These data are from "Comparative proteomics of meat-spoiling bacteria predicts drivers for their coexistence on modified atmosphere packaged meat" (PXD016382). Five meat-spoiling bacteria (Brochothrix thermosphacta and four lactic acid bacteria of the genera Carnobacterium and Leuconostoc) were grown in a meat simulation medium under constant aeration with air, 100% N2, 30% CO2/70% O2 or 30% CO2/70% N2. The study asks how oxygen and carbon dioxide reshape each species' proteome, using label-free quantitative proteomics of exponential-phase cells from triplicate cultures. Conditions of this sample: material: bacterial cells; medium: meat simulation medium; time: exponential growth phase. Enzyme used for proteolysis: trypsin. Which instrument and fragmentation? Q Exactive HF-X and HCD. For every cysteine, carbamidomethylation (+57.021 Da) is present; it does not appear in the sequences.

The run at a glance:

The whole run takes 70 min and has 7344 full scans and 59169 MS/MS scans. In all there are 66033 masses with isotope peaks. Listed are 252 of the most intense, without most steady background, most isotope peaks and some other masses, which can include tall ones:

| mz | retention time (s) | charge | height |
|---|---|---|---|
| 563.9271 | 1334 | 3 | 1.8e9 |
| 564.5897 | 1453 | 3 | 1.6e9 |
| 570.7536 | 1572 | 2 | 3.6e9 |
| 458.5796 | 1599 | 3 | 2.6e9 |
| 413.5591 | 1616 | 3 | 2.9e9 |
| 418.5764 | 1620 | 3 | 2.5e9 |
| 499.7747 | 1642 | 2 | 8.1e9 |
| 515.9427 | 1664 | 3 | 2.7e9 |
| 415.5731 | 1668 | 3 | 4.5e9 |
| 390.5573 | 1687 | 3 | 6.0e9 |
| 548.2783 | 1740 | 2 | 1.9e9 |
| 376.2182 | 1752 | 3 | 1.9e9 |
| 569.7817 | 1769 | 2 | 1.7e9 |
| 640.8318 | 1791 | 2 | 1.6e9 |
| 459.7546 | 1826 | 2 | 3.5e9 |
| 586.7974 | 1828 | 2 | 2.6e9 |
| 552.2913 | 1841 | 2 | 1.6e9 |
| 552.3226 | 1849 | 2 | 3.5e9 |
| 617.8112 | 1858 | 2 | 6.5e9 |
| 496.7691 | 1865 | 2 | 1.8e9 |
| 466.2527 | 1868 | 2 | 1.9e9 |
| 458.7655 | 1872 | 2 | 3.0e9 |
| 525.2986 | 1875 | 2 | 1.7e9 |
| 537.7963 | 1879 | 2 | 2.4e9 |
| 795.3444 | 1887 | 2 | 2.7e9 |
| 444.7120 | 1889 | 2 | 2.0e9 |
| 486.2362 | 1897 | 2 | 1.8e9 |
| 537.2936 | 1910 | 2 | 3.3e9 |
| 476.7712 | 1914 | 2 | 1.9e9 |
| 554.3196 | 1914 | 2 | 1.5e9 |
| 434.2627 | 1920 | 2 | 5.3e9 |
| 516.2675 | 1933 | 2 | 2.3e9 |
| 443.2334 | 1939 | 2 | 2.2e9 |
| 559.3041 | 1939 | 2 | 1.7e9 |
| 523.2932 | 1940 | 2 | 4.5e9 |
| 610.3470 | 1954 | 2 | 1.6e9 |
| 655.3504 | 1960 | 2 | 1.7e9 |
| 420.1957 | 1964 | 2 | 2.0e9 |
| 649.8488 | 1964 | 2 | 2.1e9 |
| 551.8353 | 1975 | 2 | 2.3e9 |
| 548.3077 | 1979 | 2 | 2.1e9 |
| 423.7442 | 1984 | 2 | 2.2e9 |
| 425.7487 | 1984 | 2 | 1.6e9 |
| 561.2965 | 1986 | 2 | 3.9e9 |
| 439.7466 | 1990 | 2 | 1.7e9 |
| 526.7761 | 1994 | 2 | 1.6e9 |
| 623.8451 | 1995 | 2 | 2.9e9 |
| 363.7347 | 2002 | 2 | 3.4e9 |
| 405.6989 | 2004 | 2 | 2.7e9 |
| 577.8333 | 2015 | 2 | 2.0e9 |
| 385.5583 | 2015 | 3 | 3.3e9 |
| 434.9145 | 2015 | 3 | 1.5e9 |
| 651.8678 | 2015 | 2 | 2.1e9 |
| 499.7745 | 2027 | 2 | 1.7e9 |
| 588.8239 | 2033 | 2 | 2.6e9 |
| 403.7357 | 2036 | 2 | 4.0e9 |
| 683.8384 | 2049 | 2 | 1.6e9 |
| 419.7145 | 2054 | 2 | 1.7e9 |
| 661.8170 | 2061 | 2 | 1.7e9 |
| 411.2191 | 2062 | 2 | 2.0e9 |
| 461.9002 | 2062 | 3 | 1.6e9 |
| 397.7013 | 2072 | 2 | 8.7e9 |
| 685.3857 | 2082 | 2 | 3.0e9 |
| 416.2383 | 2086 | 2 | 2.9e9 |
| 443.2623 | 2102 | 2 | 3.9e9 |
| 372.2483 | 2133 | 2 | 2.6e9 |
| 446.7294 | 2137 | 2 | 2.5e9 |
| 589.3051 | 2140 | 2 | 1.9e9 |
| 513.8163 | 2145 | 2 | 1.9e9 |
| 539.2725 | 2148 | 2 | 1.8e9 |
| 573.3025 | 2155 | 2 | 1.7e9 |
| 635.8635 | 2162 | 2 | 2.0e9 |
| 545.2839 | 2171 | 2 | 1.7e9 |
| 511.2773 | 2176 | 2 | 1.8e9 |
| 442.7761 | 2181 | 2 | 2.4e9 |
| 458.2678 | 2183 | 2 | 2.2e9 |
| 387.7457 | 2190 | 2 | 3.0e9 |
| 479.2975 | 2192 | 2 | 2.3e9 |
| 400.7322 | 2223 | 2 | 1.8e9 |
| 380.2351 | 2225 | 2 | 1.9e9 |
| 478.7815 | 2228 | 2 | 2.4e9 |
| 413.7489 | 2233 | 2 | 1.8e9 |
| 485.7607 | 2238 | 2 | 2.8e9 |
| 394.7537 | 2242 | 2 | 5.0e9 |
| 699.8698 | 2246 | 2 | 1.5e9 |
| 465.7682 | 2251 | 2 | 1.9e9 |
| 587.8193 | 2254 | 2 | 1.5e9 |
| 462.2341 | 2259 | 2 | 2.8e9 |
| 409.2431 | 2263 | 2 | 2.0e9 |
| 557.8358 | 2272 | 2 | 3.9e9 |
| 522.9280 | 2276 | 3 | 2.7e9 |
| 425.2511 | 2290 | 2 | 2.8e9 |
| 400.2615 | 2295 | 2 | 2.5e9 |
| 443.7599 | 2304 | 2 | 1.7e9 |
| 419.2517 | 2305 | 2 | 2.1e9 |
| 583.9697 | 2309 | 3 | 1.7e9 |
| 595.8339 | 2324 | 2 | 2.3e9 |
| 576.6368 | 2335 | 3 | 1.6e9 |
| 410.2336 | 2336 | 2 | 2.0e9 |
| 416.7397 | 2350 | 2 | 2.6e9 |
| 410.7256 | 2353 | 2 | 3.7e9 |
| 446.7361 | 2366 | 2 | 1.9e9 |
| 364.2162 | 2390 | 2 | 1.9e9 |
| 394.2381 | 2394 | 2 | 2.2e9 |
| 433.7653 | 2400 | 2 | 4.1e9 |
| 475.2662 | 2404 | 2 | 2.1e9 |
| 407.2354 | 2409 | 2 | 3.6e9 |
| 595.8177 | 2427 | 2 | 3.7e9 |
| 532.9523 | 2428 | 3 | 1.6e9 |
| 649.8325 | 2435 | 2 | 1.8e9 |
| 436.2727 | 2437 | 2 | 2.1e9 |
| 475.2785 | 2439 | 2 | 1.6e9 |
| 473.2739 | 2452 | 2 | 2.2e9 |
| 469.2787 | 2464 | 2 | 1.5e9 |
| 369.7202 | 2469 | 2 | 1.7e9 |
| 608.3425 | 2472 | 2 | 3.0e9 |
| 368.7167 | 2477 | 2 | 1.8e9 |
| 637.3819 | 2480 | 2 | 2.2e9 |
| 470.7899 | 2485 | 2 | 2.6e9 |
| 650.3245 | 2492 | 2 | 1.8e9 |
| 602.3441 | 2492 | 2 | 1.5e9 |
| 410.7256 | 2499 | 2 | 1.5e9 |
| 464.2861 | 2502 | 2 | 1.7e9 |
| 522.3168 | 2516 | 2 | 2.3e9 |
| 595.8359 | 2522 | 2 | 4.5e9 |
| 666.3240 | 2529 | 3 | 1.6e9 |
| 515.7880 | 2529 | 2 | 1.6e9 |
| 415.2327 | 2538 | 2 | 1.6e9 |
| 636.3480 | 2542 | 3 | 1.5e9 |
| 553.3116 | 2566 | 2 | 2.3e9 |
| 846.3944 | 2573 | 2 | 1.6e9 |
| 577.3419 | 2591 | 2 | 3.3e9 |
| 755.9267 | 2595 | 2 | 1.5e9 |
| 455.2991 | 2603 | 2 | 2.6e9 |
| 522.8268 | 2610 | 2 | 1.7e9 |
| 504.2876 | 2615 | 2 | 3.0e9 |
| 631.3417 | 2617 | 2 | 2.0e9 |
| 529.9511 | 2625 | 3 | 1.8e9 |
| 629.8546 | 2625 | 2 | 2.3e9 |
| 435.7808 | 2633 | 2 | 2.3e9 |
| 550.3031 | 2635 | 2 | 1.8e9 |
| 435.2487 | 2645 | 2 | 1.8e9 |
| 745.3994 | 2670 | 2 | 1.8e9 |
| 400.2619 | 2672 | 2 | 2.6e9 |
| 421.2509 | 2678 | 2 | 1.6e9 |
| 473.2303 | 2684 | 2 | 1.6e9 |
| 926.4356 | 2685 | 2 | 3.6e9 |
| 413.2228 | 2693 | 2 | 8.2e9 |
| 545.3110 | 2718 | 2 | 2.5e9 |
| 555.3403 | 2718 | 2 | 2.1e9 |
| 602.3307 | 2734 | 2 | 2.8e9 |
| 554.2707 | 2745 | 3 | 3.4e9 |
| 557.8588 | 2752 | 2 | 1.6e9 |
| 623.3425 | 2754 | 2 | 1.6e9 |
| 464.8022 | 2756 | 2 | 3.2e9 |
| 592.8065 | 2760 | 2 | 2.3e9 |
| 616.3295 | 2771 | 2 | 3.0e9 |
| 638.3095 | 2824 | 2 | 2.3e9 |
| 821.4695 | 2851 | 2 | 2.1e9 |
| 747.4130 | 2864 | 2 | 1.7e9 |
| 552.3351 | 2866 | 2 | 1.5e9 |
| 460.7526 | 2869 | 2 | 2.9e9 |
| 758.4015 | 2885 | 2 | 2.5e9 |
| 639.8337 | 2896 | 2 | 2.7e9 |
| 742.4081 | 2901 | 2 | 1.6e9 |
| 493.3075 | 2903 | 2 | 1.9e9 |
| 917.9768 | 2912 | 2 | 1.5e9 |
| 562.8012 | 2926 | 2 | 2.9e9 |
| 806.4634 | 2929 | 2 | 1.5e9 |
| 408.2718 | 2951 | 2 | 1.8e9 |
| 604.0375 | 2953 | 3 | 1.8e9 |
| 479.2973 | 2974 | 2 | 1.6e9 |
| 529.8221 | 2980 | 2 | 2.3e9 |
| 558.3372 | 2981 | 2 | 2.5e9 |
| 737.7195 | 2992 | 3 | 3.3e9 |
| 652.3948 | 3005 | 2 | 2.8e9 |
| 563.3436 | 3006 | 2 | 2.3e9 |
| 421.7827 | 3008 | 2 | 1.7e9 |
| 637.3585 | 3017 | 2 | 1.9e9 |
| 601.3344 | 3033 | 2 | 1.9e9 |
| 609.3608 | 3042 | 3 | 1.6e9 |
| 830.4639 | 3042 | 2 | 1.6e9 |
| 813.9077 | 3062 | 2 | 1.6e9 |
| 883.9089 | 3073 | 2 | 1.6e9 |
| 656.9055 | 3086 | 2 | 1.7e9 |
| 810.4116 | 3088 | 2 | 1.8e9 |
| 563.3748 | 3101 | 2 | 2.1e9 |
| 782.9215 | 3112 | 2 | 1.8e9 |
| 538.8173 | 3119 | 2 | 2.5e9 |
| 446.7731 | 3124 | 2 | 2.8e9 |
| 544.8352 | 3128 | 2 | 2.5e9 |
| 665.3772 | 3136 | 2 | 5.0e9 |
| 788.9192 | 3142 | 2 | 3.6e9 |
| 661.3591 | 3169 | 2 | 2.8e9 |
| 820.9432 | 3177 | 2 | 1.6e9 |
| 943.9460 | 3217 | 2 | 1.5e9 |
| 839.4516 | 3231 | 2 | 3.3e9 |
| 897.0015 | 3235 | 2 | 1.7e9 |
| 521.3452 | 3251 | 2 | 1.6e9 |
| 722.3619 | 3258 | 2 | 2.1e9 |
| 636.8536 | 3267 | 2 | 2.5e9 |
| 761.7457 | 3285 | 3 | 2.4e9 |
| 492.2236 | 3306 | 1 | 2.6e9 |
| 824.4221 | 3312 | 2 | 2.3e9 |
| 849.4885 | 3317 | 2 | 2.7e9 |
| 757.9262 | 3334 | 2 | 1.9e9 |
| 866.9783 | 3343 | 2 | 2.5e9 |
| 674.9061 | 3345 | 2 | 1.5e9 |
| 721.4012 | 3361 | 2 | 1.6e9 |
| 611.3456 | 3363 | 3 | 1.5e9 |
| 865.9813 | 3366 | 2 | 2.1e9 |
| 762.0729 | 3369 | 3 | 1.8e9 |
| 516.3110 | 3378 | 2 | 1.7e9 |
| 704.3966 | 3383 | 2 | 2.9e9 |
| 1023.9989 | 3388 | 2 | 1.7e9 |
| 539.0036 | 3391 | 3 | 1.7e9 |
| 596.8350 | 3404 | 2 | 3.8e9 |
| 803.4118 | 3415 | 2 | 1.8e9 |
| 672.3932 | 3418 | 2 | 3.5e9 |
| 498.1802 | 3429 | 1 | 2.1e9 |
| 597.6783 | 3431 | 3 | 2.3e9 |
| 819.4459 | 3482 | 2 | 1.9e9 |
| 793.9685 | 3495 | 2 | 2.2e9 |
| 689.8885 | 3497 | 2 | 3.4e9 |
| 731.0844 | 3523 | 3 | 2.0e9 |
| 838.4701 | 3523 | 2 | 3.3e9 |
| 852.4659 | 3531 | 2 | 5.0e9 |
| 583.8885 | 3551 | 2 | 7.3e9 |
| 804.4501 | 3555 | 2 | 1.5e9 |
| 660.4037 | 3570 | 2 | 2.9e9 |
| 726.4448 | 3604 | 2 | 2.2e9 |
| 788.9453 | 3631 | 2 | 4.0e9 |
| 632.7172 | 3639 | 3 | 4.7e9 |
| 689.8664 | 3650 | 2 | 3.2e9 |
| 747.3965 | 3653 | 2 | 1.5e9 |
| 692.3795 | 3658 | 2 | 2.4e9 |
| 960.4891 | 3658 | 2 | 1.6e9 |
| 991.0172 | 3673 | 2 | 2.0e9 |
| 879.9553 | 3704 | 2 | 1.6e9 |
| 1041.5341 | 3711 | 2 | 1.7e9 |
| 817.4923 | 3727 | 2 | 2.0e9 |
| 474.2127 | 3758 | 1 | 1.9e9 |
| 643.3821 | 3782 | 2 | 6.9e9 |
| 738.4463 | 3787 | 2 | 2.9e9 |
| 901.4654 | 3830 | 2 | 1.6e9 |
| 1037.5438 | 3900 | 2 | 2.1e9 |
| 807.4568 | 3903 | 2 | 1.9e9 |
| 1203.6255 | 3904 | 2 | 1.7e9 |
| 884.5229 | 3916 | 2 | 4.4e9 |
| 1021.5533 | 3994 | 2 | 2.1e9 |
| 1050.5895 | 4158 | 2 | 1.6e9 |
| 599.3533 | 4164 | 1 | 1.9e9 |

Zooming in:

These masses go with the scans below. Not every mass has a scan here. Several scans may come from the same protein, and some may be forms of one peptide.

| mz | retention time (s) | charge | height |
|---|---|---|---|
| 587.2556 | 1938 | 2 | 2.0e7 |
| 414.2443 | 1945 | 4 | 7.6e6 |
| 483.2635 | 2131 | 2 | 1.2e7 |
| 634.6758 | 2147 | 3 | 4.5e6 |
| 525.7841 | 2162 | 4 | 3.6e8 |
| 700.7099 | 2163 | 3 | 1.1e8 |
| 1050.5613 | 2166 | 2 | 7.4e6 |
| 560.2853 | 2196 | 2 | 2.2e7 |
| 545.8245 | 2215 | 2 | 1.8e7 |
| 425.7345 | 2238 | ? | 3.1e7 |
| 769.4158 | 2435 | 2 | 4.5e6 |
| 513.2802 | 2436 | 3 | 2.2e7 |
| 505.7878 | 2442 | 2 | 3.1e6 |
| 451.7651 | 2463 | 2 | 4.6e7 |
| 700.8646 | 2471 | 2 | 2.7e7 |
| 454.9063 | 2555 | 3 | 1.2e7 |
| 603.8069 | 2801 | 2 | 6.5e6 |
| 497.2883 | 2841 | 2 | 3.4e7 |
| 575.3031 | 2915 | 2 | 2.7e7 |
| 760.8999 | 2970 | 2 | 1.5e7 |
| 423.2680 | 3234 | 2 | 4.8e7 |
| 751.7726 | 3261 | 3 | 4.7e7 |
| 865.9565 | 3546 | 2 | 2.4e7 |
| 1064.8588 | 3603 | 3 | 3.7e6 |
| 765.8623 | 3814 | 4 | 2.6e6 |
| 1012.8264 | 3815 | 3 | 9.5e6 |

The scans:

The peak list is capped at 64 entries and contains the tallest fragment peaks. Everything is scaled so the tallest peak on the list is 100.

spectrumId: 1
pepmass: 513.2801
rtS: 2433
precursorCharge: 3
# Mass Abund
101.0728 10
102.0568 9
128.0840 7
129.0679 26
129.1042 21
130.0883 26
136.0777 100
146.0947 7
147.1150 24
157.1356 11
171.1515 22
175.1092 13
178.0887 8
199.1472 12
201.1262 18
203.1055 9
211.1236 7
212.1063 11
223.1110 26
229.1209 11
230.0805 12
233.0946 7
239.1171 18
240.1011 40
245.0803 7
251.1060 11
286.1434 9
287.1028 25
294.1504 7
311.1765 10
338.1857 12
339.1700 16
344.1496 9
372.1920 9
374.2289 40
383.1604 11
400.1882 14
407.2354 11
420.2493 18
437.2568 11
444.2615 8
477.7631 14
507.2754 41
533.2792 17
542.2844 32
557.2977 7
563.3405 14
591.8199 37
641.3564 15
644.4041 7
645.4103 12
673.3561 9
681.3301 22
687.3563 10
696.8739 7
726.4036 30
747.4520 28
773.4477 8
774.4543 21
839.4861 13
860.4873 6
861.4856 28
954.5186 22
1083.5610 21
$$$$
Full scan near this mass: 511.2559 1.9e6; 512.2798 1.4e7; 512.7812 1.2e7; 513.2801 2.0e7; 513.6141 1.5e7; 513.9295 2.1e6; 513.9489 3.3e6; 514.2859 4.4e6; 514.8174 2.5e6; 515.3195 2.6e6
Assignments: 147.1150 -> y1, 407.2354 -> y3, 563.3405 -> y4, 726.4036 -> y5, 839.4861 -> y6, 420.2493 -> y6(2+), 954.5186 -> y7, 477.7631 -> y7(2+), 1083.5610 -> y8, 542.2844 -> y8(2+), 591.8199 -> y9(2+), 641.3564 -> y10(2+), 129.1042 -> y1-18, 130.0883 -> y1-17, 533.2792 -> y8-18(2+), 696.8739 -> y11-17(2+), 239.1171 -> b2-18, 240.1011 -> b2-17, 338.1857 -> b3-18, 339.1700 -> b3-17, 437.2568 -> b4-18, 681.3301 -> b6-18, 557.2977 -> b9-18(2+), 687.3563 -> b11-18(2+), 101.0728 -> a1, 507.2754 -> parent-18(3+), 171.1515 -> int. VV-28, 199.1472 -> int. VV, 201.1262 -> int. VE-28, 229.1209 -> int. VE, 245.0803 -> int. ED, 344.1496 -> int. VED, 102.0568 -> immonium E, 136.0777 -> immonium Y
Candidate peptides:
#1 QQVVEDLYRPYK (prob. 0.99)
From: RNA helicase transcriptional accessory protein (tex, A0A1D2LP95)

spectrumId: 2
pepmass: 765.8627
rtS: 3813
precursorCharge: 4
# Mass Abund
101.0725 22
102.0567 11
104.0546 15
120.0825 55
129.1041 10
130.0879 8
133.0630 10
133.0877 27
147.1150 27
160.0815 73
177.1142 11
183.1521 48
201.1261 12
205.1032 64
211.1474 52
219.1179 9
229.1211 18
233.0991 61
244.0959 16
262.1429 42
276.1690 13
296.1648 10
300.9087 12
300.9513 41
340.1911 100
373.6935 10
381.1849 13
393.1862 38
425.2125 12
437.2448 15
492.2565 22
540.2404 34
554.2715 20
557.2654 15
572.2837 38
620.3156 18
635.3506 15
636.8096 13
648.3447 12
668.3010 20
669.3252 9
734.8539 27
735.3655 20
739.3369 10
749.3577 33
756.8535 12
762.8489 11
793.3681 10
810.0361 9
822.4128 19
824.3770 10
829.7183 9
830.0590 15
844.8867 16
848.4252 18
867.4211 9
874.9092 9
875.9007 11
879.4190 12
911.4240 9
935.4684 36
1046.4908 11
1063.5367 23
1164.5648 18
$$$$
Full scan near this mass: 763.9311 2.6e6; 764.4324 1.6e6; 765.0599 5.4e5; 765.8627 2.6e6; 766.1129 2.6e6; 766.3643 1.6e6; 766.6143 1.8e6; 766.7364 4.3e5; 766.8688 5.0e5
Assignments: -
Candidate peptides: unidentified

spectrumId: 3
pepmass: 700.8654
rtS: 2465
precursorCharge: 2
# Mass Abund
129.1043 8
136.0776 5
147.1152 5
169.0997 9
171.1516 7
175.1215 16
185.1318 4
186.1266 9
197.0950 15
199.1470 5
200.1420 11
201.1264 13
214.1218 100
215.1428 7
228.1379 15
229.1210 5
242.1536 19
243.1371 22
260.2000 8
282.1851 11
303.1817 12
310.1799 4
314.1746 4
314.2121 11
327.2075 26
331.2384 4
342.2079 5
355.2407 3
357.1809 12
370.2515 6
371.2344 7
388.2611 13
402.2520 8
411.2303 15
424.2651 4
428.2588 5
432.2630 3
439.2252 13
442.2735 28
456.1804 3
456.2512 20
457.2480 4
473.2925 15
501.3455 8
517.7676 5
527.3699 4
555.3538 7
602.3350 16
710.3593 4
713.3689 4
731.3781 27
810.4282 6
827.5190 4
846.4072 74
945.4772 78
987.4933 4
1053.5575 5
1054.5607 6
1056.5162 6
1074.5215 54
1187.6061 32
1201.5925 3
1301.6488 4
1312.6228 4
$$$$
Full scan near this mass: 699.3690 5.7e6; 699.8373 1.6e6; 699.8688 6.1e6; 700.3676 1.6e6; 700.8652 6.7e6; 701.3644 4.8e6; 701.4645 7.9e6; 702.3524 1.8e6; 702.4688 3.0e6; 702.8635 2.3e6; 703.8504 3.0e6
Assignments: 175.1215 -> y1, 303.1817 -> y2, 402.2520 -> y3, 473.2925 -> y4, 602.3350 -> y5, 731.3781 -> y6, 846.4072 -> y7, 945.4772 -> y8, 1074.5215 -> y9, 1187.6061 -> y10, 1301.6488 -> y11, 214.1218 -> b2, 327.2075 -> b3, 456.2512 -> b4, 713.3689 -> y6-18, 1056.5162 -> y9-18, 197.0950 -> b2-17, 310.1799 -> b3-17, 439.2252 -> b4-17, 186.1266 -> a2, 428.2588 -> a4, 200.1420 -> int. NL-28, 201.1264 -> int. EV-28, 215.1428 -> int. LE-28, 228.1379 -> int. NL, 229.1210 -> int. EV, 243.1371 -> int. LE, 342.2079 -> int. LEV, 357.1809 -> int. NLE
Candidate peptides:
#1 VNLEVDEEAVQR (prob. 0.99)
From: RNA helicase transcriptional accessory protein (tex, A0A1D2LP95)

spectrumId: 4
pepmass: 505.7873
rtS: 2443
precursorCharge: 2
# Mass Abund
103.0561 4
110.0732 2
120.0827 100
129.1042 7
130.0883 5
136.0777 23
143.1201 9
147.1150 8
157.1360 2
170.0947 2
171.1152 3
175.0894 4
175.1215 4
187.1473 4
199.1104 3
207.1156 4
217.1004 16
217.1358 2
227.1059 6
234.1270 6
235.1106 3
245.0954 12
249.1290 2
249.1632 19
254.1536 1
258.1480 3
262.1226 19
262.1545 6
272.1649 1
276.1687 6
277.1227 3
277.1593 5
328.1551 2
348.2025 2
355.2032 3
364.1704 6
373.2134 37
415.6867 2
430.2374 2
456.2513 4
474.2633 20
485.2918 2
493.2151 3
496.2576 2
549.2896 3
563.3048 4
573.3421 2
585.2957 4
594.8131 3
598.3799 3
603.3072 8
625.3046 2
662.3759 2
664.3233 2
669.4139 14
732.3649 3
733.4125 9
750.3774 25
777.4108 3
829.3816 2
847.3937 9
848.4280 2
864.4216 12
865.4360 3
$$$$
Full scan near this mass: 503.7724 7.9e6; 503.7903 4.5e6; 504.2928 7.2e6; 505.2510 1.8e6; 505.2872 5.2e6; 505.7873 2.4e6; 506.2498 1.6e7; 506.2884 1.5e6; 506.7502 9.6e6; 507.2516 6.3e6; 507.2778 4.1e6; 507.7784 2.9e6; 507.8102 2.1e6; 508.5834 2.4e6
Assignments: 175.1215 -> y1, 549.2896 -> y4, 662.3759 -> y5, 733.4125 -> y6, 277.1593 -> b2, 485.2918 -> y4-64, 598.3799 -> y5-64, 669.4139 -> y6-64, 249.1632 -> a2, 136.0777 -> immonium Y
Candidate peptides:
#1 YIALQVM(ox)R isolated at M+1 (prob. 0.55)
#2 anything else (prob. 0.45)
From: RNA helicase transcriptional accessory protein (tex, A0A1D2LP95), if the peptide is right

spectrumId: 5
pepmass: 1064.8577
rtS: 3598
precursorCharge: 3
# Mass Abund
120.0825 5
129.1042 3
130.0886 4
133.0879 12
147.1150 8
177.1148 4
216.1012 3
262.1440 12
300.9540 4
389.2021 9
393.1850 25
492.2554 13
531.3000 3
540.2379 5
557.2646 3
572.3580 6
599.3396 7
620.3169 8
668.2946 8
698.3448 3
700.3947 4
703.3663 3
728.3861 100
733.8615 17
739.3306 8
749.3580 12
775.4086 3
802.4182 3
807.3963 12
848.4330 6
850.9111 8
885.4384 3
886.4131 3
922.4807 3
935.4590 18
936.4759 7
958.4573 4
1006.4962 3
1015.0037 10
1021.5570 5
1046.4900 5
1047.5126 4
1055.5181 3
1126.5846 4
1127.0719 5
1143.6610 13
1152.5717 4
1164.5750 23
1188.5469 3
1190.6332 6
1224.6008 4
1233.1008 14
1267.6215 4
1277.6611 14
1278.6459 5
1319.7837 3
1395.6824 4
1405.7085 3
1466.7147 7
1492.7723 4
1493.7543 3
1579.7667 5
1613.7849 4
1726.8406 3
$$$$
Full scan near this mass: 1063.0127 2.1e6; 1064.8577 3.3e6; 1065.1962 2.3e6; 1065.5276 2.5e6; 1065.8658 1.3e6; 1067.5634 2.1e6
Assignments: 147.1150 -> y1, 262.1440 -> y2, 393.1850 -> y3, 492.2554 -> y4, 620.3169 -> y5, 749.3580 -> y6, 848.4330 -> y7, 935.4590 -> y8, 1164.5750 -> y10, 1277.6611 -> y11, 1405.7085 -> y12, 703.3663 -> y12(2+), 1492.7723 -> y13, 1579.7667 -> y14, 1726.8406 -> y15, 1233.1008 -> y22(2+), 389.2021 -> b3, 599.3396 -> b5, 728.3861 -> b6, 922.4807 -> b8, 1152.5717 -> b10, 1267.6215 -> b11, 1395.6824 -> b12, 698.3448 -> b12(2+), 1466.7147 -> b13, 733.8615 -> b13(2+), 1613.7849 -> b14, 807.3963 -> b14(2+), 850.9111 -> b15(2+), 958.4573 -> b17(2+), 1015.0037 -> b18(2+), 129.1042 -> y1-18, 130.0886 -> y1-17, 1046.4900 -> y9-17, 1224.6008 -> y22-17(2+), 885.4384 -> b16-18(2+), 1006.4962 -> b18-17(2+), 700.3947 -> a6, 216.1012 -> int. SQ, 540.2379 -> int. PPTED, 668.2946 -> int. PPTEDQ, 120.0825 -> immonium F
Candidate peptides:
#1 RMTPLEPPTEDQAFSSQLTQSVEQVMDK (prob. 0.99)
From: DEAD-box ATP-dependent RNA helicase CshA (cshA, A0A2X0QDV6)

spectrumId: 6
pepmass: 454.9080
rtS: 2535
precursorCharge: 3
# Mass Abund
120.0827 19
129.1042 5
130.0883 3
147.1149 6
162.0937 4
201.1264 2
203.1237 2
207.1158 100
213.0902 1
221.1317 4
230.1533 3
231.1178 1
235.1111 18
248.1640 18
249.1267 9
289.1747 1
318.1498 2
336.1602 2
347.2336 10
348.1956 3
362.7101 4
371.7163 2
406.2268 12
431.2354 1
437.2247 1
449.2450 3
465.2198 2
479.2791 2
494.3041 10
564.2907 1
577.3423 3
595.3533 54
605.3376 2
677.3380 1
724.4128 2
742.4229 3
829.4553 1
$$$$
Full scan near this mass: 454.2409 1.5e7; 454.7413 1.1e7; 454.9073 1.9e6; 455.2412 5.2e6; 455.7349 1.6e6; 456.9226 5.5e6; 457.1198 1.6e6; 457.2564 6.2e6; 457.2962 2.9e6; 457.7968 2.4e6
Assignments: 479.2791 -> y8(2+), 120.0827 -> immonium F
Candidate peptides:
#1 EEFPDLTVEKR (prob. 0.60)
#2 anything else (prob. 0.40)
From: RNA helicase transcriptional accessory protein (tex, A0A1D2LP95), if the peptide is right

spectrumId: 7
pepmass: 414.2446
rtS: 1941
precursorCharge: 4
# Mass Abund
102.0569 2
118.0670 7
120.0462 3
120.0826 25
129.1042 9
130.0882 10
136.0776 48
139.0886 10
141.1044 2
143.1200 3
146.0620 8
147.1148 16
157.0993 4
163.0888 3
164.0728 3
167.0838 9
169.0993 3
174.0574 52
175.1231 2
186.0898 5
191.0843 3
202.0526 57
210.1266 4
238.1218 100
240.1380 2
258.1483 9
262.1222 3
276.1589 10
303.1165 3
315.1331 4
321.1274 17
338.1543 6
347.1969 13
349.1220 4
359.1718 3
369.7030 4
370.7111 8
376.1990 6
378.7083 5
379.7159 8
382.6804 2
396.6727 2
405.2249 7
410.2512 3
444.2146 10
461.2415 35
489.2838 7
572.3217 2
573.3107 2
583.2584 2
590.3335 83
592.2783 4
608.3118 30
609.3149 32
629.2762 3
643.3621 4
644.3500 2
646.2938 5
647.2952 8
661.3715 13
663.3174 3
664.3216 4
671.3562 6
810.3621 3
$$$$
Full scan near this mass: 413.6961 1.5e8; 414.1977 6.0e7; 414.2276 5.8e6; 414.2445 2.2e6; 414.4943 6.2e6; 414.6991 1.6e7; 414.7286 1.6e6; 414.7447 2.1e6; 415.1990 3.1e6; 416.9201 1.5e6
Assignments: 147.1148 -> y1, 410.2512 -> y7(2+), 130.0882 -> y1-17, 590.3335 -> b11-18(2+), 143.1200 -> a2, 136.0776 -> immonium Y
Candidate peptides:
#1 AVTTSVIYPHKPVNK (prob. 0.60)
#2 anything else (prob. 0.40)
From: RNA helicase transcriptional accessory protein (tex, A0A1D2LP95), if the peptide is right

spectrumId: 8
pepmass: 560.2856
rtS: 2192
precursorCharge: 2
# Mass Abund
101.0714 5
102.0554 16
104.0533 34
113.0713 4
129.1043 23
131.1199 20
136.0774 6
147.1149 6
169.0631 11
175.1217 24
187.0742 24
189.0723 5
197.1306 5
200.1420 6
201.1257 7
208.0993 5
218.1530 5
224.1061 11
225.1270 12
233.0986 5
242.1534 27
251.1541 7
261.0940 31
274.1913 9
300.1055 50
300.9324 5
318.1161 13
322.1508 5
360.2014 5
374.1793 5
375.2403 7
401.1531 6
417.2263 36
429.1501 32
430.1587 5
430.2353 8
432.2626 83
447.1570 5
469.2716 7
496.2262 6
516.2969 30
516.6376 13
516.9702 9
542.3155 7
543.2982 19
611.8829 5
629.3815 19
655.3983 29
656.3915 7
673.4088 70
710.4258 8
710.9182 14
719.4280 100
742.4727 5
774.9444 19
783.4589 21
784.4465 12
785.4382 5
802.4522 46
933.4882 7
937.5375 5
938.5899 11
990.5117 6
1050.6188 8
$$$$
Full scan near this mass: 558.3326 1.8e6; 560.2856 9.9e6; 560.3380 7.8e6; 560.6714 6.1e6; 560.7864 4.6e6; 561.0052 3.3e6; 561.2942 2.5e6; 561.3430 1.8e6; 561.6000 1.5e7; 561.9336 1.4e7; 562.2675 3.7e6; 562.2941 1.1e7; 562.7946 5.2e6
Assignments: 175.1217 -> y1, 274.1913 -> y2, 375.2403 -> y3, 432.2626 -> y4, 673.4088 -> y6, 802.4522 -> y7, 933.4882 -> y8, 990.5117 -> y9, 187.0742 -> b2, 318.1161 -> b3, 447.1570 -> b4, 542.3155 -> y5-18, 543.2982 -> y5-17, 655.3983 -> y6-18, 784.4465 -> y7-18, 169.0631 -> b2-18, 300.1055 -> b3-18, 429.1501 -> b4-18, 102.0554 -> a1, 189.0723 -> int. GM, 201.1257 -> int. TV, 233.0986 -> int. ME-28, 242.1534 -> int. LQ, 261.0940 -> int. ME, 374.1793 -> int. MEL, 101.0714 -> immonium Q, 104.0533 -> immonium M
Candidate peptides:
#1 EGMELQGTVR (prob. 0.99)
From: RNA helicase transcriptional accessory protein (tex, A0A1D2LP95)

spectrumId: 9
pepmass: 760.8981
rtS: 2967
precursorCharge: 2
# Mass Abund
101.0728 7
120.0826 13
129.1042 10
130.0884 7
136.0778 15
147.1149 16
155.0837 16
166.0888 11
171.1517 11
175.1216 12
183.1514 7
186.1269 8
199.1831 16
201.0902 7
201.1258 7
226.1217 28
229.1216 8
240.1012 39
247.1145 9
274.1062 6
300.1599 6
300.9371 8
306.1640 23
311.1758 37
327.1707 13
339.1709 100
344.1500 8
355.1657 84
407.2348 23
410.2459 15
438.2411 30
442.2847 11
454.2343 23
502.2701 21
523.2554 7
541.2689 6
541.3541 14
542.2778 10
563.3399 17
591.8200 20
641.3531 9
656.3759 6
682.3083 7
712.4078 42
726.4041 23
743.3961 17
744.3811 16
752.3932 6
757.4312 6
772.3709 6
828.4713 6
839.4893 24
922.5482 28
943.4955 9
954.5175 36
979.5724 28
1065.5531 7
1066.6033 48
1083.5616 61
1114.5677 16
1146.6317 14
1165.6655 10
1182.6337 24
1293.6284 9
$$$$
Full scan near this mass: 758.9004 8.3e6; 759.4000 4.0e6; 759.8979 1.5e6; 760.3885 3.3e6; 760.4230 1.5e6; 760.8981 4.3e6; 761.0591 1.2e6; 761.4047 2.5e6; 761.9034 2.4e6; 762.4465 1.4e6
Relative to scan 1, the neutral mass is about 17.04 Da lighter. The peaks in common include scan 1's y3, y4, y5, y6, y7, y8, y9(2+) and y10(2+).
Assignments: 147.1149 -> y1, 407.2348 -> y3, 563.3399 -> y4, 726.4041 -> y5, 839.4893 -> y6, 954.5175 -> y7, 1083.5616 -> y8, 1182.6337 -> y9, 591.8200 -> y9(2+), 641.3531 -> y10(2+), 240.1012 -> b2, 339.1709 -> b3, 438.2411 -> b4, 682.3083 -> b6, 1114.5677 -> b9, 129.1042 -> y1-18, 130.0884 -> y1-17, 1065.5531 -> y8-18, 311.1758 -> a3, 410.2459 -> a4, 752.3932 -> parent-17(2+), 201.1258 -> int. VE-28, 229.1216 -> int. VE, 344.1500 -> int. VED, 101.0728 -> immonium Q, 136.0778 -> immonium Y
Candidate peptides:
#1 (pyro)-QQVVEDLYRPYK (prob. 0.90)
From: RNA helicase transcriptional accessory protein (tex, A0A1D2LP95)

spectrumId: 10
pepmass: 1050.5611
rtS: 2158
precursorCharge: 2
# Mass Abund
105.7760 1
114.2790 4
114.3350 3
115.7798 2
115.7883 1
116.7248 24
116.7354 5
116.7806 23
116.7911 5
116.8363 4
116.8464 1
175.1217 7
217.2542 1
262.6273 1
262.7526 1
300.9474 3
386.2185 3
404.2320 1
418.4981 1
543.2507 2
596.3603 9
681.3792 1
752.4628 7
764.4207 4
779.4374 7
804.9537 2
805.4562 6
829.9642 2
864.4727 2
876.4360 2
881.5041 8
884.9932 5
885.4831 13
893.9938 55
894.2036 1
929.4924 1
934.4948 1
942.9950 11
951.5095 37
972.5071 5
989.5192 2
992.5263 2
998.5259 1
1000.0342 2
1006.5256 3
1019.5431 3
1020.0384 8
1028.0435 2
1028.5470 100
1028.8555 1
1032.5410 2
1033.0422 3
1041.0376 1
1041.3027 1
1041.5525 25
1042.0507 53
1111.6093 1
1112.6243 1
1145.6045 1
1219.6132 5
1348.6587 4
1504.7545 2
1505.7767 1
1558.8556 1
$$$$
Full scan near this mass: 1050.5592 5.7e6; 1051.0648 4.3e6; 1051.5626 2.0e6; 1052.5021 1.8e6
Assignments: 175.1217 -> y1, 386.2185 -> y3, 596.3603 -> y5, 752.4628 -> y6, 881.5041 -> y7, 1111.6093 -> y9, 681.3792 -> y11(2+), 779.4374 -> y13(2+), 829.9642 -> y14(2+), 893.9938 -> y15(2+), 951.5095 -> y16(2+), 1000.0342 -> y17(2+), 543.2507 -> b5, 876.4360 -> b8, 989.5192 -> b9, 1219.6132 -> b11, 1348.6587 -> b12, 1504.7545 -> b13, 864.4727 -> y7-17, 884.9932 -> y15-18(2+), 885.4831 -> y15-17(2+), 942.9950 -> y16-17(2+), 1041.5525 -> parent-18(2+), 1042.0507 -> parent-17(2+)
Candidate peptides:
#1 TPDQTPVHITEERPLPNR (prob. 0.99)
From: DEAD-box ATP-dependent RNA helicase CshA (cshA, A0A2X0QDV6)

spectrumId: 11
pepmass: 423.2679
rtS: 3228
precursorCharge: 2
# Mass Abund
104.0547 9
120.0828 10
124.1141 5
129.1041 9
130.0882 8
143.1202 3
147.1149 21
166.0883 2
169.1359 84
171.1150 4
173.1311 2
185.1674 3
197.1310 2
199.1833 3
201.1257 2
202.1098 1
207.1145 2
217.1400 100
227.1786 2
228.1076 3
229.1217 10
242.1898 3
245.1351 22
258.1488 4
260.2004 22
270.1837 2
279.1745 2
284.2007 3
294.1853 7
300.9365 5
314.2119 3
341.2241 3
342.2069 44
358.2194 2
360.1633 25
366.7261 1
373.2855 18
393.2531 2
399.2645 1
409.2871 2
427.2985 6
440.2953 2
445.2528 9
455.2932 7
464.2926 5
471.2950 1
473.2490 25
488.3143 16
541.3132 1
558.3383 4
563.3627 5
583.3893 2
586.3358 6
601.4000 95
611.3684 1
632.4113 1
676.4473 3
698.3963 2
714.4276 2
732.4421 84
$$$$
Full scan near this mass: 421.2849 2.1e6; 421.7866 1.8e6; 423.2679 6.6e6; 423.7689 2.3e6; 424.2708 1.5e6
Assignments: 147.1149 -> y1, 260.2004 -> y2, 373.2855 -> y3, 488.3143 -> y4, 601.4000 -> y5, 732.4421 -> y6, 366.7261 -> y6(2+), 245.1351 -> b2, 358.2194 -> b3, 473.2490 -> b4, 586.3358 -> b5, 129.1041 -> y1-18, 130.0882 -> y1-17, 242.1898 -> y2-18, 583.3893 -> y5-18, 714.4276 -> y6-18, 217.1400 -> a2, 445.2528 -> a4, 558.3383 -> a5, 199.1833 -> int. LI-28, 201.1257 -> int. LD-28, 227.1786 -> int. LI, 229.1217 -> int. LD, 342.2069 -> int. LDL, 360.1633 -> int. MLD, 455.2932 -> int. LDLI, 104.0547 -> immonium M
Candidate peptides:
#1 IMLDLIK (prob. 0.99)
From: RNA helicase transcriptional accessory protein (tex, A0A1D2LP95)

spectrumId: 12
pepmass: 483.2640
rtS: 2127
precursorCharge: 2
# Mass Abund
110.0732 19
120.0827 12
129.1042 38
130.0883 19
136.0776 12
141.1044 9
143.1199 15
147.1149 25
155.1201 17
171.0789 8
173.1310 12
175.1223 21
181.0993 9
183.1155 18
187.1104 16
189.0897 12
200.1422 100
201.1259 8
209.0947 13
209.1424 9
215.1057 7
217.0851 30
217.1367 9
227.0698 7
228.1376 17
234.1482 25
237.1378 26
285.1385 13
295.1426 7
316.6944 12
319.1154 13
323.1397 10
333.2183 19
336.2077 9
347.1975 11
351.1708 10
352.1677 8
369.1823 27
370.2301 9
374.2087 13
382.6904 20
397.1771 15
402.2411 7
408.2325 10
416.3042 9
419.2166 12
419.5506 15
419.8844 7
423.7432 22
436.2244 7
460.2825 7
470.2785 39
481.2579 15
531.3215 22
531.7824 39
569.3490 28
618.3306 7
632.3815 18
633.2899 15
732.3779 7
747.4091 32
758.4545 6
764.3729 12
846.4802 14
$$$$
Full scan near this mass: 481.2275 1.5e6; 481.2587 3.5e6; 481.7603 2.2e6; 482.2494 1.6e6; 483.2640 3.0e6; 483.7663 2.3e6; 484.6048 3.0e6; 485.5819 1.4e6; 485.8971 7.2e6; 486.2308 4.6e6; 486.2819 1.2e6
Assignments: 147.1149 -> y1, 234.1482 -> y2, 333.2183 -> y3, 470.2785 -> y4, 569.3490 -> y5, 370.2301 -> y7(2+), 227.0698 -> b2, 397.1771 -> b4, 732.3779 -> b7, 129.1042 -> y1-18, 130.0883 -> y1-17, 369.1823 -> a4, 336.2077 -> int. VHV, 110.0732 -> immonium H
Candidate peptides:
#1 (pyro)-QDGLVHVSK (prob. 0.99)
From: RNA helicase transcriptional accessory protein (tex, A0A1D2LP95)

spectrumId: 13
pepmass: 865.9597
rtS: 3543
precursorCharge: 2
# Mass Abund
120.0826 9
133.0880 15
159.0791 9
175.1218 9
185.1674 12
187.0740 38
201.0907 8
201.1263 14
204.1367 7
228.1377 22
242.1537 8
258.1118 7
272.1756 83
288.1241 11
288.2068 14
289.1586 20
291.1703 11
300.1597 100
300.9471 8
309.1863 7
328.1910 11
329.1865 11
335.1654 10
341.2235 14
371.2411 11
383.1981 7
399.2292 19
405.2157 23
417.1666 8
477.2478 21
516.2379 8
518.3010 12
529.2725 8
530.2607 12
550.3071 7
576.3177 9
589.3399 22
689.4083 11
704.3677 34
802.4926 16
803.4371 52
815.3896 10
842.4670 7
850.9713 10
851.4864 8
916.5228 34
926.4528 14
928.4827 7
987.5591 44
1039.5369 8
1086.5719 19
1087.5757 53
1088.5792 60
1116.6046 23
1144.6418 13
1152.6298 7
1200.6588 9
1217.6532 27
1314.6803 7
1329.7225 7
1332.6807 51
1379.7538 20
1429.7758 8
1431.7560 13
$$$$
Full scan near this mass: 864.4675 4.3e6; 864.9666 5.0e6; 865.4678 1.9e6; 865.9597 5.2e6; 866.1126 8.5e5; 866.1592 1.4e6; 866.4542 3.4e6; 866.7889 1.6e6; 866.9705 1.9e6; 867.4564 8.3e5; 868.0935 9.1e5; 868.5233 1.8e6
Assignments: 204.1367 -> y2, 291.1703 -> y3, 405.2157 -> y4, 518.3010 -> y5, 589.3399 -> y6, 704.3677 -> y7, 803.4371 -> y8, 916.5228 -> y9, 987.5591 -> y10, 1116.6046 -> y11, 1217.6532 -> y12, 1332.6807 -> y13, 1431.7560 -> y14, 187.0740 -> b2, 300.1597 -> b3, 399.2292 -> b4, 815.3896 -> b8, 928.4827 -> b9, 1314.6803 -> y13-18, 159.0791 -> a2, 201.0907 -> int. EA, 228.1377 -> int. LN, 328.1910 -> int. LVD, 417.1666 -> int. DTEA
Candidate peptides:
#1 GELVDTEAIVDALNSGK (prob. 0.99)
From: D-3-phosphoglycerate dehydrogenase (BTBSAS_20202, A0A2X0RND6)

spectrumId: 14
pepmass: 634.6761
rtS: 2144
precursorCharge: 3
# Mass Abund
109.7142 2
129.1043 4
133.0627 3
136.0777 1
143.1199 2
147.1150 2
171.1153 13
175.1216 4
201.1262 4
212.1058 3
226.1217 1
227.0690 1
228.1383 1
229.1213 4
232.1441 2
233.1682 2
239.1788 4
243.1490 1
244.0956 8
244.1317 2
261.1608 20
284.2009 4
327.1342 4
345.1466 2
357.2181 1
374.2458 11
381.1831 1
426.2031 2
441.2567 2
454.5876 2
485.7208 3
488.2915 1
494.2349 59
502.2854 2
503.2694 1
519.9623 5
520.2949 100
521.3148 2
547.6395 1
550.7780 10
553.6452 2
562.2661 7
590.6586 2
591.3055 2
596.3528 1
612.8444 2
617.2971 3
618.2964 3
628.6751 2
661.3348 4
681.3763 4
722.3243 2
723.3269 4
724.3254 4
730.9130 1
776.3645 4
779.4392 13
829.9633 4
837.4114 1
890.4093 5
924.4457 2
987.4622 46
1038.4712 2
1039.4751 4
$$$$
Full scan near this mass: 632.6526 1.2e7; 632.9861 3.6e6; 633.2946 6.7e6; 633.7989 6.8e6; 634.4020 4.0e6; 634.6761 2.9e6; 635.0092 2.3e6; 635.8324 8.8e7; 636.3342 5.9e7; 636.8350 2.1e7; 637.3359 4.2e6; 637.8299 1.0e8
Against scan 10, the neutral mass is about 198.10 Da lighter. Shared peaks include scan 10's y1, y5, y11(2+), y13(2+) and y14(2+). Shifted by that mass: scan 10's b5 to 345.1466 (b3 here).
Assignments: 175.1216 -> y1, 596.3528 -> y5, 441.2567 -> y7(2+), 612.8444 -> y10(2+), 681.3763 -> y11(2+), 730.9130 -> y12(2+), 779.4392 -> y13(2+), 519.9623 -> y13(3+), 829.9633 -> y14(2+), 553.6452 -> y14(3+), 244.0956 -> b2, 345.1466 -> b3, 227.0690 -> b2-17, 327.1342 -> b3-18, 628.6751 -> parent-18(3+)
Candidate peptides:
#1 DQTPVHITEERPLPNR (prob. 0.90)
From: DEAD-box ATP-dependent RNA helicase CshA (cshA, A0A2X0QDV6)

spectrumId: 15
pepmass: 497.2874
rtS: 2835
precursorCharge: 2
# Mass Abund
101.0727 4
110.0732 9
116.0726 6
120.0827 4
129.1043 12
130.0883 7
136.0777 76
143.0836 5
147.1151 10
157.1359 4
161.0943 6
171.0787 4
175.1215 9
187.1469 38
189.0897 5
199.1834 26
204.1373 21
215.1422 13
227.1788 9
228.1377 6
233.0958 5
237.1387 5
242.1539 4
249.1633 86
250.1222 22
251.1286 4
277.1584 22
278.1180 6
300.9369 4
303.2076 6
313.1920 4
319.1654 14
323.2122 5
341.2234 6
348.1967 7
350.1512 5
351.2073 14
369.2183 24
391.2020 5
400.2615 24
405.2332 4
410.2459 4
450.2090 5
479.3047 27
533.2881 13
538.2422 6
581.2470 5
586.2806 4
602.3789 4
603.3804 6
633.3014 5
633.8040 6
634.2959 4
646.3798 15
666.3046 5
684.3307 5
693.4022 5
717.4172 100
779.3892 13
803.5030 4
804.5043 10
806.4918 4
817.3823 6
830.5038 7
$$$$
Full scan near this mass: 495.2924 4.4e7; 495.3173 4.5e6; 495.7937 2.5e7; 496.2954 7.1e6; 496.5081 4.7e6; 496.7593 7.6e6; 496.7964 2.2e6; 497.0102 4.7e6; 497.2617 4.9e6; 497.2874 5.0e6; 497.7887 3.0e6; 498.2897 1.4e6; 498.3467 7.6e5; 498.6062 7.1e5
Assignments: 175.1215 -> y1, 405.2332 -> y3, 533.2881 -> y4, 646.3798 -> y5, 717.4172 -> y6, 830.5038 -> y7, 277.1584 -> b2, 348.1967 -> b3, 249.1633 -> a2, 228.1377 -> int. QV, 242.1539 -> int. LQ, 313.1920 -> int. ALQ, 341.2234 -> int. LQV, 101.0727 -> immonium Q, 136.0777 -> immonium Y
Candidate peptides:
#1 YIALQVMR (prob. 0.99)
From: RNA helicase transcriptional accessory protein (tex, A0A1D2LP95)

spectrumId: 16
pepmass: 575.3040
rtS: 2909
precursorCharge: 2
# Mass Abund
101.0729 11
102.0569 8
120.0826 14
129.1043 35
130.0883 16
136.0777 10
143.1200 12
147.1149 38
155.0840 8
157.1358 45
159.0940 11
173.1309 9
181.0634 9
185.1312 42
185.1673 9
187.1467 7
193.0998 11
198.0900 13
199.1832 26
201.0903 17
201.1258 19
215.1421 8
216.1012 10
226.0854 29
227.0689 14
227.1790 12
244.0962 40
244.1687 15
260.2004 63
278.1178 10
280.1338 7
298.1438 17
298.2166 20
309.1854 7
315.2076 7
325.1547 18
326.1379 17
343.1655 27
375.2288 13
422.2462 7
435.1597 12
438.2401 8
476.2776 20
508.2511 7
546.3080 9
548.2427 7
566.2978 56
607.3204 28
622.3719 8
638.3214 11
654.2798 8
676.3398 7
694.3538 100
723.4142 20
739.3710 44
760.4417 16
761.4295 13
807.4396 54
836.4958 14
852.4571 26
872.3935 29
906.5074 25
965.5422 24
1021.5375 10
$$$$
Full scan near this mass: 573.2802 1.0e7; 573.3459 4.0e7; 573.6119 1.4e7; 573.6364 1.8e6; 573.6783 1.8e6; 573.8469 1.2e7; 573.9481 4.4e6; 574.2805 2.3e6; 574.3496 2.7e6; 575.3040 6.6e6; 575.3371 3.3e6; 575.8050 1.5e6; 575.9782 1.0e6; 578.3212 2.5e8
Assignments: 147.1149 -> y1, 260.2004 -> y2, 375.2288 -> y3, 476.2776 -> y4, 607.3204 -> y5, 694.3538 -> y6, 807.4396 -> y7, 906.5074 -> y8, 1021.5375 -> y9, 244.0962 -> b2, 343.1655 -> b3, 129.1043 -> y1-18, 130.0883 -> y1-17, 676.3398 -> y6-18, 226.0854 -> b2-18, 227.0689 -> b2-17, 325.1547 -> b3-18, 326.1379 -> b3-17, 438.2401 -> b4-18, 872.3935 -> b8-18, 101.0729 -> a1, 216.1012 -> a2, 566.2978 -> parent-18(2+), 173.1309 -> int. LS-28, 201.1258 -> int. LS, 435.1597 -> int. SMTD
Candidate peptides:
#1 QDVLSMTDLK (prob. 0.99)
From: RNA helicase transcriptional accessory protein (tex, A0A1D2LP95)
Probably co-isolated: AILITSEGAFK/2 at m/z 575.34, with 185.1312 -> b2, 298.2166 -> b3, 422.2462 -> y4, 638.3214 -> y6, 739.3710 -> y7, 852.4571 -> y8, 965.5422 -> y9

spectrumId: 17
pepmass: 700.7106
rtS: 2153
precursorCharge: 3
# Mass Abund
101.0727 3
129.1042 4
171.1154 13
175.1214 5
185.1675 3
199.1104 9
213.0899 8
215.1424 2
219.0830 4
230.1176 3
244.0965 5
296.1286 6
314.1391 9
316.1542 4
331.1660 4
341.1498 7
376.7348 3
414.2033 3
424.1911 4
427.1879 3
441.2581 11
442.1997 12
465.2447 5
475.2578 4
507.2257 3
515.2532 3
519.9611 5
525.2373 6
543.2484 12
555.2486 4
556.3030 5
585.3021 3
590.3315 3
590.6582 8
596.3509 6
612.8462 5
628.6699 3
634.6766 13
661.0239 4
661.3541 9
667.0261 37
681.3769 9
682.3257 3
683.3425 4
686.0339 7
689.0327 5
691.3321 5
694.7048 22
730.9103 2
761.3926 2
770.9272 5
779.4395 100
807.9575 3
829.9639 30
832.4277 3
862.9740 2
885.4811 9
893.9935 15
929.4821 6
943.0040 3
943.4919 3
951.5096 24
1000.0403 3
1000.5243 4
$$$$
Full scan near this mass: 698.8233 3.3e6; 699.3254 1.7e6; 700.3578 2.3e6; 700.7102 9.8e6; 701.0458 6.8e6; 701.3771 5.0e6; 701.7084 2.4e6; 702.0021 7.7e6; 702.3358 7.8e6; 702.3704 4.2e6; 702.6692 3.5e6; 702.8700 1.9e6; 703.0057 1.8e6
Same neutral mass as scan 10, in a different charge state and at about the same time. The peaks in common include scan 10's b5, y1, y11(2+), y13(2+), y14(2+), y15(2+), y16(2+) and y17(2+).
Assignments: 175.1214 -> y1, 376.7348 -> y6(2+), 441.2581 -> y7(2+), 556.3030 -> y9(2+), 612.8462 -> y10(2+), 681.3769 -> y11(2+), 730.9103 -> y12(2+), 779.4395 -> y13(2+), 829.9639 -> y14(2+), 893.9935 -> y15(2+), 951.5096 -> y16(2+), 634.6766 -> y16(3+), 1000.0403 -> y17(2+), 667.0261 -> y17(3+), 199.1104 -> b2, 314.1391 -> b3, 442.1997 -> b4, 543.2484 -> b5, 770.9272 -> y13-17(2+), 885.4811 -> y15-17(2+), 296.1286 -> b3-18, 424.1911 -> b4-18, 525.2373 -> b5-18, 171.1154 -> a2, 414.2033 -> a4, 515.2532 -> a5, 694.7048 -> parent-18(3+), 213.0899 -> int. PD, 215.1424 -> int. IT, 230.1176 -> int. QT, 244.0965 -> int. DQ, 341.1498 -> int. PDQ, 101.0727 -> immonium Q
Candidate peptides:
#1 TPDQTPVHITEERPLPNR (prob. 0.99)
From: DEAD-box ATP-dependent RNA helicase CshA (cshA, A0A2X0QDV6)

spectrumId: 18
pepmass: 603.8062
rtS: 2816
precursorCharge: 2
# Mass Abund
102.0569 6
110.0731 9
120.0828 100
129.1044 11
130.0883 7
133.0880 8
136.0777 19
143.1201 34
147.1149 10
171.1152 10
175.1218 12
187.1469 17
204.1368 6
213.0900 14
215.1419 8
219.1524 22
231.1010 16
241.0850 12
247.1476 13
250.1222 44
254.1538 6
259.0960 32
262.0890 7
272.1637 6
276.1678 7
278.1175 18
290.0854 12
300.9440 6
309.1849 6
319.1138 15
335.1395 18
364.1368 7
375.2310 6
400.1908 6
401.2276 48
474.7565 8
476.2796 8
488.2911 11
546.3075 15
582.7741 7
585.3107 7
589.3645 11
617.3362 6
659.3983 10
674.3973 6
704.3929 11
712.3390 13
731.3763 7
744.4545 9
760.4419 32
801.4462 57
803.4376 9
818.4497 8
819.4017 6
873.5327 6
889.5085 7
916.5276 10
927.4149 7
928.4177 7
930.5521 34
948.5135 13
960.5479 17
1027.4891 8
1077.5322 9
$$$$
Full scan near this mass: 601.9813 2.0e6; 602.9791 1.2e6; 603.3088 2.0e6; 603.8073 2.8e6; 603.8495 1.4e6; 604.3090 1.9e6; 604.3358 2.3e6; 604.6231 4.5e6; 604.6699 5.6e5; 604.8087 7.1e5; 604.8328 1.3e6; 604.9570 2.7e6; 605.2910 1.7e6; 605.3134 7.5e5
Assignments: 147.1149 -> y1, 375.2310 -> y3, 476.2796 -> y4, 589.3645 -> y5, 704.3929 -> y6, 801.4462 -> y7, 401.2276 -> y7(2+), 948.5135 -> y8, 474.7565 -> y8(2+), 259.0960 -> b2, 129.1044 -> y1-18, 130.0883 -> y1-17, 241.0850 -> b2-18, 102.0569 -> a1, 231.1010 -> a2, 120.0828 -> immonium F
Candidate peptides:
#1 EEFPDLTVEK (prob. 0.99)
From: RNA helicase transcriptional accessory protein (tex, A0A1D2LP95)

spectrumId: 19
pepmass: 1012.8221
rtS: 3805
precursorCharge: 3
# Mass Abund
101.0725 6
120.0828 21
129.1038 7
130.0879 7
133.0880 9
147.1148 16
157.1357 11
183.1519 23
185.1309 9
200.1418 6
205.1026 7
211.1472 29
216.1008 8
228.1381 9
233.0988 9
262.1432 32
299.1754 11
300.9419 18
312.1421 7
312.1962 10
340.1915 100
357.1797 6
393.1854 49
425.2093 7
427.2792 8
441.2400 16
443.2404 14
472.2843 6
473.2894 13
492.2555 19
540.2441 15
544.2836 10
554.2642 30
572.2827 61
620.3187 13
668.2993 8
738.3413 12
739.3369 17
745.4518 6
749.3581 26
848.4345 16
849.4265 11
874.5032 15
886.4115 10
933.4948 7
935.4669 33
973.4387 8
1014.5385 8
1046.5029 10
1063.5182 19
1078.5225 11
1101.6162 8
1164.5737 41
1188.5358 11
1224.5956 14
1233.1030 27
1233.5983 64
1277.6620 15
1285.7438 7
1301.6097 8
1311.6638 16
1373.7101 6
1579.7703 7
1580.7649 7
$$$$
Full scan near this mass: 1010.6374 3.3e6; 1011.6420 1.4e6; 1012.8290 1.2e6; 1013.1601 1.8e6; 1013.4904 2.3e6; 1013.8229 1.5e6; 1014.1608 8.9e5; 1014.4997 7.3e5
Compared with scan 5, this peptide measures about 156.11 Da lighter. The peaks in common include scan 5's y5, y6, y7, y8, y10, y11, y14 and y22(2+). Shifted by that mass: that scan's b3 to 233.0988 (b2 here), b5 to 443.2404 (b4 here), b6 to 572.2827 (b5 here).
Assignments: 147.1148 -> y1, 262.1432 -> y2, 393.1854 -> y3, 492.2555 -> y4, 620.3187 -> y5, 749.3581 -> y6, 848.4345 -> y7, 935.4669 -> y8, 1063.5182 -> y9, 1164.5737 -> y10, 1277.6620 -> y11, 1579.7703 -> y14, 1233.1030 -> y22(2+), 233.0988 -> b2, 443.2404 -> b4, 572.2827 -> b5, 129.1038 -> y1-18, 130.0879 -> y1-17, 1046.5029 -> y9-17, 1224.5956 -> y22-17(2+), 312.1421 -> b3-18, 554.2642 -> b5-18, 849.4265 -> b8-18, 205.1026 -> a2, 544.2836 -> a5, 183.1519 -> int. PL-28, 200.1418 -> int. QV-28, 211.1472 -> int. PL, 216.1008 -> int. SQ, 228.1381 -> int. QV, 312.1962 -> int. TPL, 340.1915 -> int. PLE, 357.1797 -> int. VEQ, 425.2093 -> int. EPPT, 441.2400 -> int. TPLE, 668.2993 -> int. PPTEDQ, 101.0725 -> immonium Q, 120.0828 -> immonium F, 1233.5983 -> y22(2+) 13C, 1580.7649 -> y14 13C
Candidate peptides:
#1 MTPLEPPTEDQAFSSQLTQSVEQVMDK (prob. 0.99)
From: DEAD-box ATP-dependent RNA helicase CshA (cshA, A0A2X0QDV6)

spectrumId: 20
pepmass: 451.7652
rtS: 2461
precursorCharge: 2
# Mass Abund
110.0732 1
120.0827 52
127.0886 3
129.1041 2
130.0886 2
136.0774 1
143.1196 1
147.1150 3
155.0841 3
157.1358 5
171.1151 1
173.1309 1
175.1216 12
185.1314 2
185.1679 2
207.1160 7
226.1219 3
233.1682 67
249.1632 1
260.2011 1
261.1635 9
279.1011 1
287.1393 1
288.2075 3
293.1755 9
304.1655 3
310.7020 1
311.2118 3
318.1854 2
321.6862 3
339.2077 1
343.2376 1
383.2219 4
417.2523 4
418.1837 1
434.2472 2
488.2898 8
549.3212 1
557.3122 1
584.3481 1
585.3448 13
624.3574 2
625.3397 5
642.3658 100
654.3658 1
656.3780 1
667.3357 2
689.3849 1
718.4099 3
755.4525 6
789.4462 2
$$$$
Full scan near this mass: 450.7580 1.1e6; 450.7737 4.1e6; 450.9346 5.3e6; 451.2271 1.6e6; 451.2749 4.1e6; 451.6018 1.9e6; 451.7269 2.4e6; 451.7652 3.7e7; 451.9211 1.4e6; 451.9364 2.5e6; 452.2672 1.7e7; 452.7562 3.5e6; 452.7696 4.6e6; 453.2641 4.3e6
Assignments: 175.1216 -> y1, 304.1655 -> y2, 417.2523 -> y3, 488.2898 -> y4, 585.3448 -> y5, 293.1755 -> y5(2+), 642.3658 -> y6, 321.6862 -> y6(2+), 755.4525 -> y7, 261.1635 -> b2, 318.1854 -> b3, 287.1393 -> y2-17, 624.3574 -> y6-18, 625.3397 -> y6-17, 233.1682 -> a2, 127.0886 -> int. GP-28, 143.1196 -> int. IG-28, 155.0841 -> int. GP, 157.1358 -> int. AI-28, 171.1151 -> int. IG, 185.1314 -> int. AI, 226.1219 -> int. GPA, 339.2077 -> int. IGPA, 120.0827 -> immonium F
Candidate peptides:
#1 FIGPAIER (prob. 0.99)
From: RNA helicase transcriptional accessory protein (tex, A0A1D2LP95)

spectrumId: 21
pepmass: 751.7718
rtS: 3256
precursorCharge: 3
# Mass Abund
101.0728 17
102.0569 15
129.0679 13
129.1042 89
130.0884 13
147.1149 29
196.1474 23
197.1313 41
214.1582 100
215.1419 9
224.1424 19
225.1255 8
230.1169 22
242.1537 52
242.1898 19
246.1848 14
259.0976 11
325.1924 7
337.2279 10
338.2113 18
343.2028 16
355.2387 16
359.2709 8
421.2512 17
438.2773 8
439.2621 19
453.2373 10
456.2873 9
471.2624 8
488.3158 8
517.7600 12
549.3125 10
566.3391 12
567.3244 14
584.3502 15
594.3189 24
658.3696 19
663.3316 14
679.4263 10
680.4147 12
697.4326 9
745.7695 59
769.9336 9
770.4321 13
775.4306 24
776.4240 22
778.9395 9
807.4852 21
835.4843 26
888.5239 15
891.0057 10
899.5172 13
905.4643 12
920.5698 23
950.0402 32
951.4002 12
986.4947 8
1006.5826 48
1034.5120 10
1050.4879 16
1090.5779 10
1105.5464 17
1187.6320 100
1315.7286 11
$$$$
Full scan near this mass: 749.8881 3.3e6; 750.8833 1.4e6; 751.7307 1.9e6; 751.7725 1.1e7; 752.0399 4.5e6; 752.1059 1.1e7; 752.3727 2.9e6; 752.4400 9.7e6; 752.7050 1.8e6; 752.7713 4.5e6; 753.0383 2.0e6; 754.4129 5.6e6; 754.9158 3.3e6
Assignments: 147.1149 -> y1, 246.1848 -> y2, 359.2709 -> y3, 488.3158 -> y4, 775.4306 -> y7, 888.5239 -> y8, 1090.5779 -> y10, 1187.6320 -> y11, 594.3189 -> y11(2+), 1315.7286 -> y12, 658.3696 -> y12(2+), 778.9395 -> y14(2+), 835.4843 -> y15(2+), 899.5172 -> y16(2+), 950.0402 -> y17(2+), 1006.5826 -> y18(2+), 242.1537 -> b2, 355.2387 -> b3, 456.2873 -> b4, 584.3502 -> b5, 697.4326 -> b6, 129.1042 -> y1-18, 130.0884 -> y1-17, 769.9336 -> y14-18(2+), 770.4321 -> y14-17(2+), 891.0057 -> y16-17(2+), 224.1424 -> b2-18, 225.1255 -> b2-17, 337.2279 -> b3-18, 338.2113 -> b3-17, 438.2773 -> b4-18, 439.2621 -> b4-17, 566.3391 -> b5-18, 567.3244 -> b5-17, 679.4263 -> b6-18, 807.4852 -> b7-18, 920.5698 -> b8-18, 101.0728 -> a1, 214.1582 -> a2, 745.7695 -> parent-18(3+), 197.1313 -> int. LT-18, 215.1419 -> int. LT, 230.1169 -> int. TQ, 242.1898 -> int. LK, 259.0976 -> int. EE, 325.1924 -> int. LTQ-18, 343.2028 -> int. LTQ, 471.2624 -> int. TQLQ, 102.0569 -> immonium E
Candidate peptides:
#1 QILTQLQLKPSDLGTEELVK (prob. 0.99)
From: RNA helicase transcriptional accessory protein (tex, A0A1D2LP95)
Probably co-isolated: HIEPWIEEAVVEM(ox)ENDGIK/3 at m/z 752.04, with 663.3316 -> b5, 776.4240 -> b6, 905.4643 -> b7, 1034.5120 -> b8, 1050.4879 -> y9, 1105.5464 -> b9

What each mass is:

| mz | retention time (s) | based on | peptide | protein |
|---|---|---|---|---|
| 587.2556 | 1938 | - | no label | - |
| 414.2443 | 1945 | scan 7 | AVTTSVIYPHKPVNK (uncertain) | tex, if the peptide is right |
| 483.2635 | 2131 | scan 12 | (pyro)-QDGLVHVSK | tex |
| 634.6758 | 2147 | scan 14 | DQTPVHITEERPLPNR | cshA |
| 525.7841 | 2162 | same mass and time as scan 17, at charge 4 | TPDQTPVHITEERPLPNR | cshA |
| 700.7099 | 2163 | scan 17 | TPDQTPVHITEERPLPNR | cshA |
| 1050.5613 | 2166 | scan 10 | TPDQTPVHITEERPLPNR | cshA |
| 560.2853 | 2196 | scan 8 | EGMELQGTVR | tex |
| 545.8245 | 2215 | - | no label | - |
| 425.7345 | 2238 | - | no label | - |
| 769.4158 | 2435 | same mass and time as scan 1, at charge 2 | QQVVEDLYRPYK | tex |
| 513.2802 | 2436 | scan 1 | QQVVEDLYRPYK | tex |
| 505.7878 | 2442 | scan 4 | YIALQVM(ox)R isolated at M+1 (uncertain) | tex, if the peptide is right |
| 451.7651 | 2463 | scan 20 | FIGPAIER | tex |
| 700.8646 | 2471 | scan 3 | VNLEVDEEAVQR | tex |
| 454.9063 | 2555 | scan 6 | EEFPDLTVEKR (uncertain) | tex, if the peptide is right |
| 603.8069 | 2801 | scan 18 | EEFPDLTVEK | tex |
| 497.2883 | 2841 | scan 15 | YIALQVMR | tex |
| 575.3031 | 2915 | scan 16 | QDVLSMTDLK | tex |
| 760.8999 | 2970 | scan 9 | (pyro)-QQVVEDLYRPYK | tex |
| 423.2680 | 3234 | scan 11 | IMLDLIK | tex |
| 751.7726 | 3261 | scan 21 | QILTQLQLKPSDLGTEELVK | tex |
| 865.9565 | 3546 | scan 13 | GELVDTEAIVDALNSGK | D-3-phosphoglycerate dehydrogenase (A0A2X0RND6) |
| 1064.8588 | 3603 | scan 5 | RMTPLEPPTEDQAFSSQLTQSVEQVMDK | cshA |
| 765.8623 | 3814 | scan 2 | no label | - |
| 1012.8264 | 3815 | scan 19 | MTPLEPPTEDQAFSSQLTQSVEQVMDK | cshA |

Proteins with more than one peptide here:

- Scans 1, 3, 8, 9, 11, 12, 15, 16, 18, 20 and 21: 10 peptides of RNA helicase transcriptional accessory protein (tex, A0A1D2LP95). These scans cover residues 96-107, 237-256, 277-284, 363-369, 423-432, 570-589, 635-654 and 669-677 of its 721 residues. Scans 4, 6 and 7 may belong here too.
- Scans 5, 10, 14, 17 and 19: 4 peptides of DEAD-box ATP-dependent RNA helicase CshA (cshA, A0A2X0QDV6). These scans cover residues 362-389 and 425-442 of its 516 residues.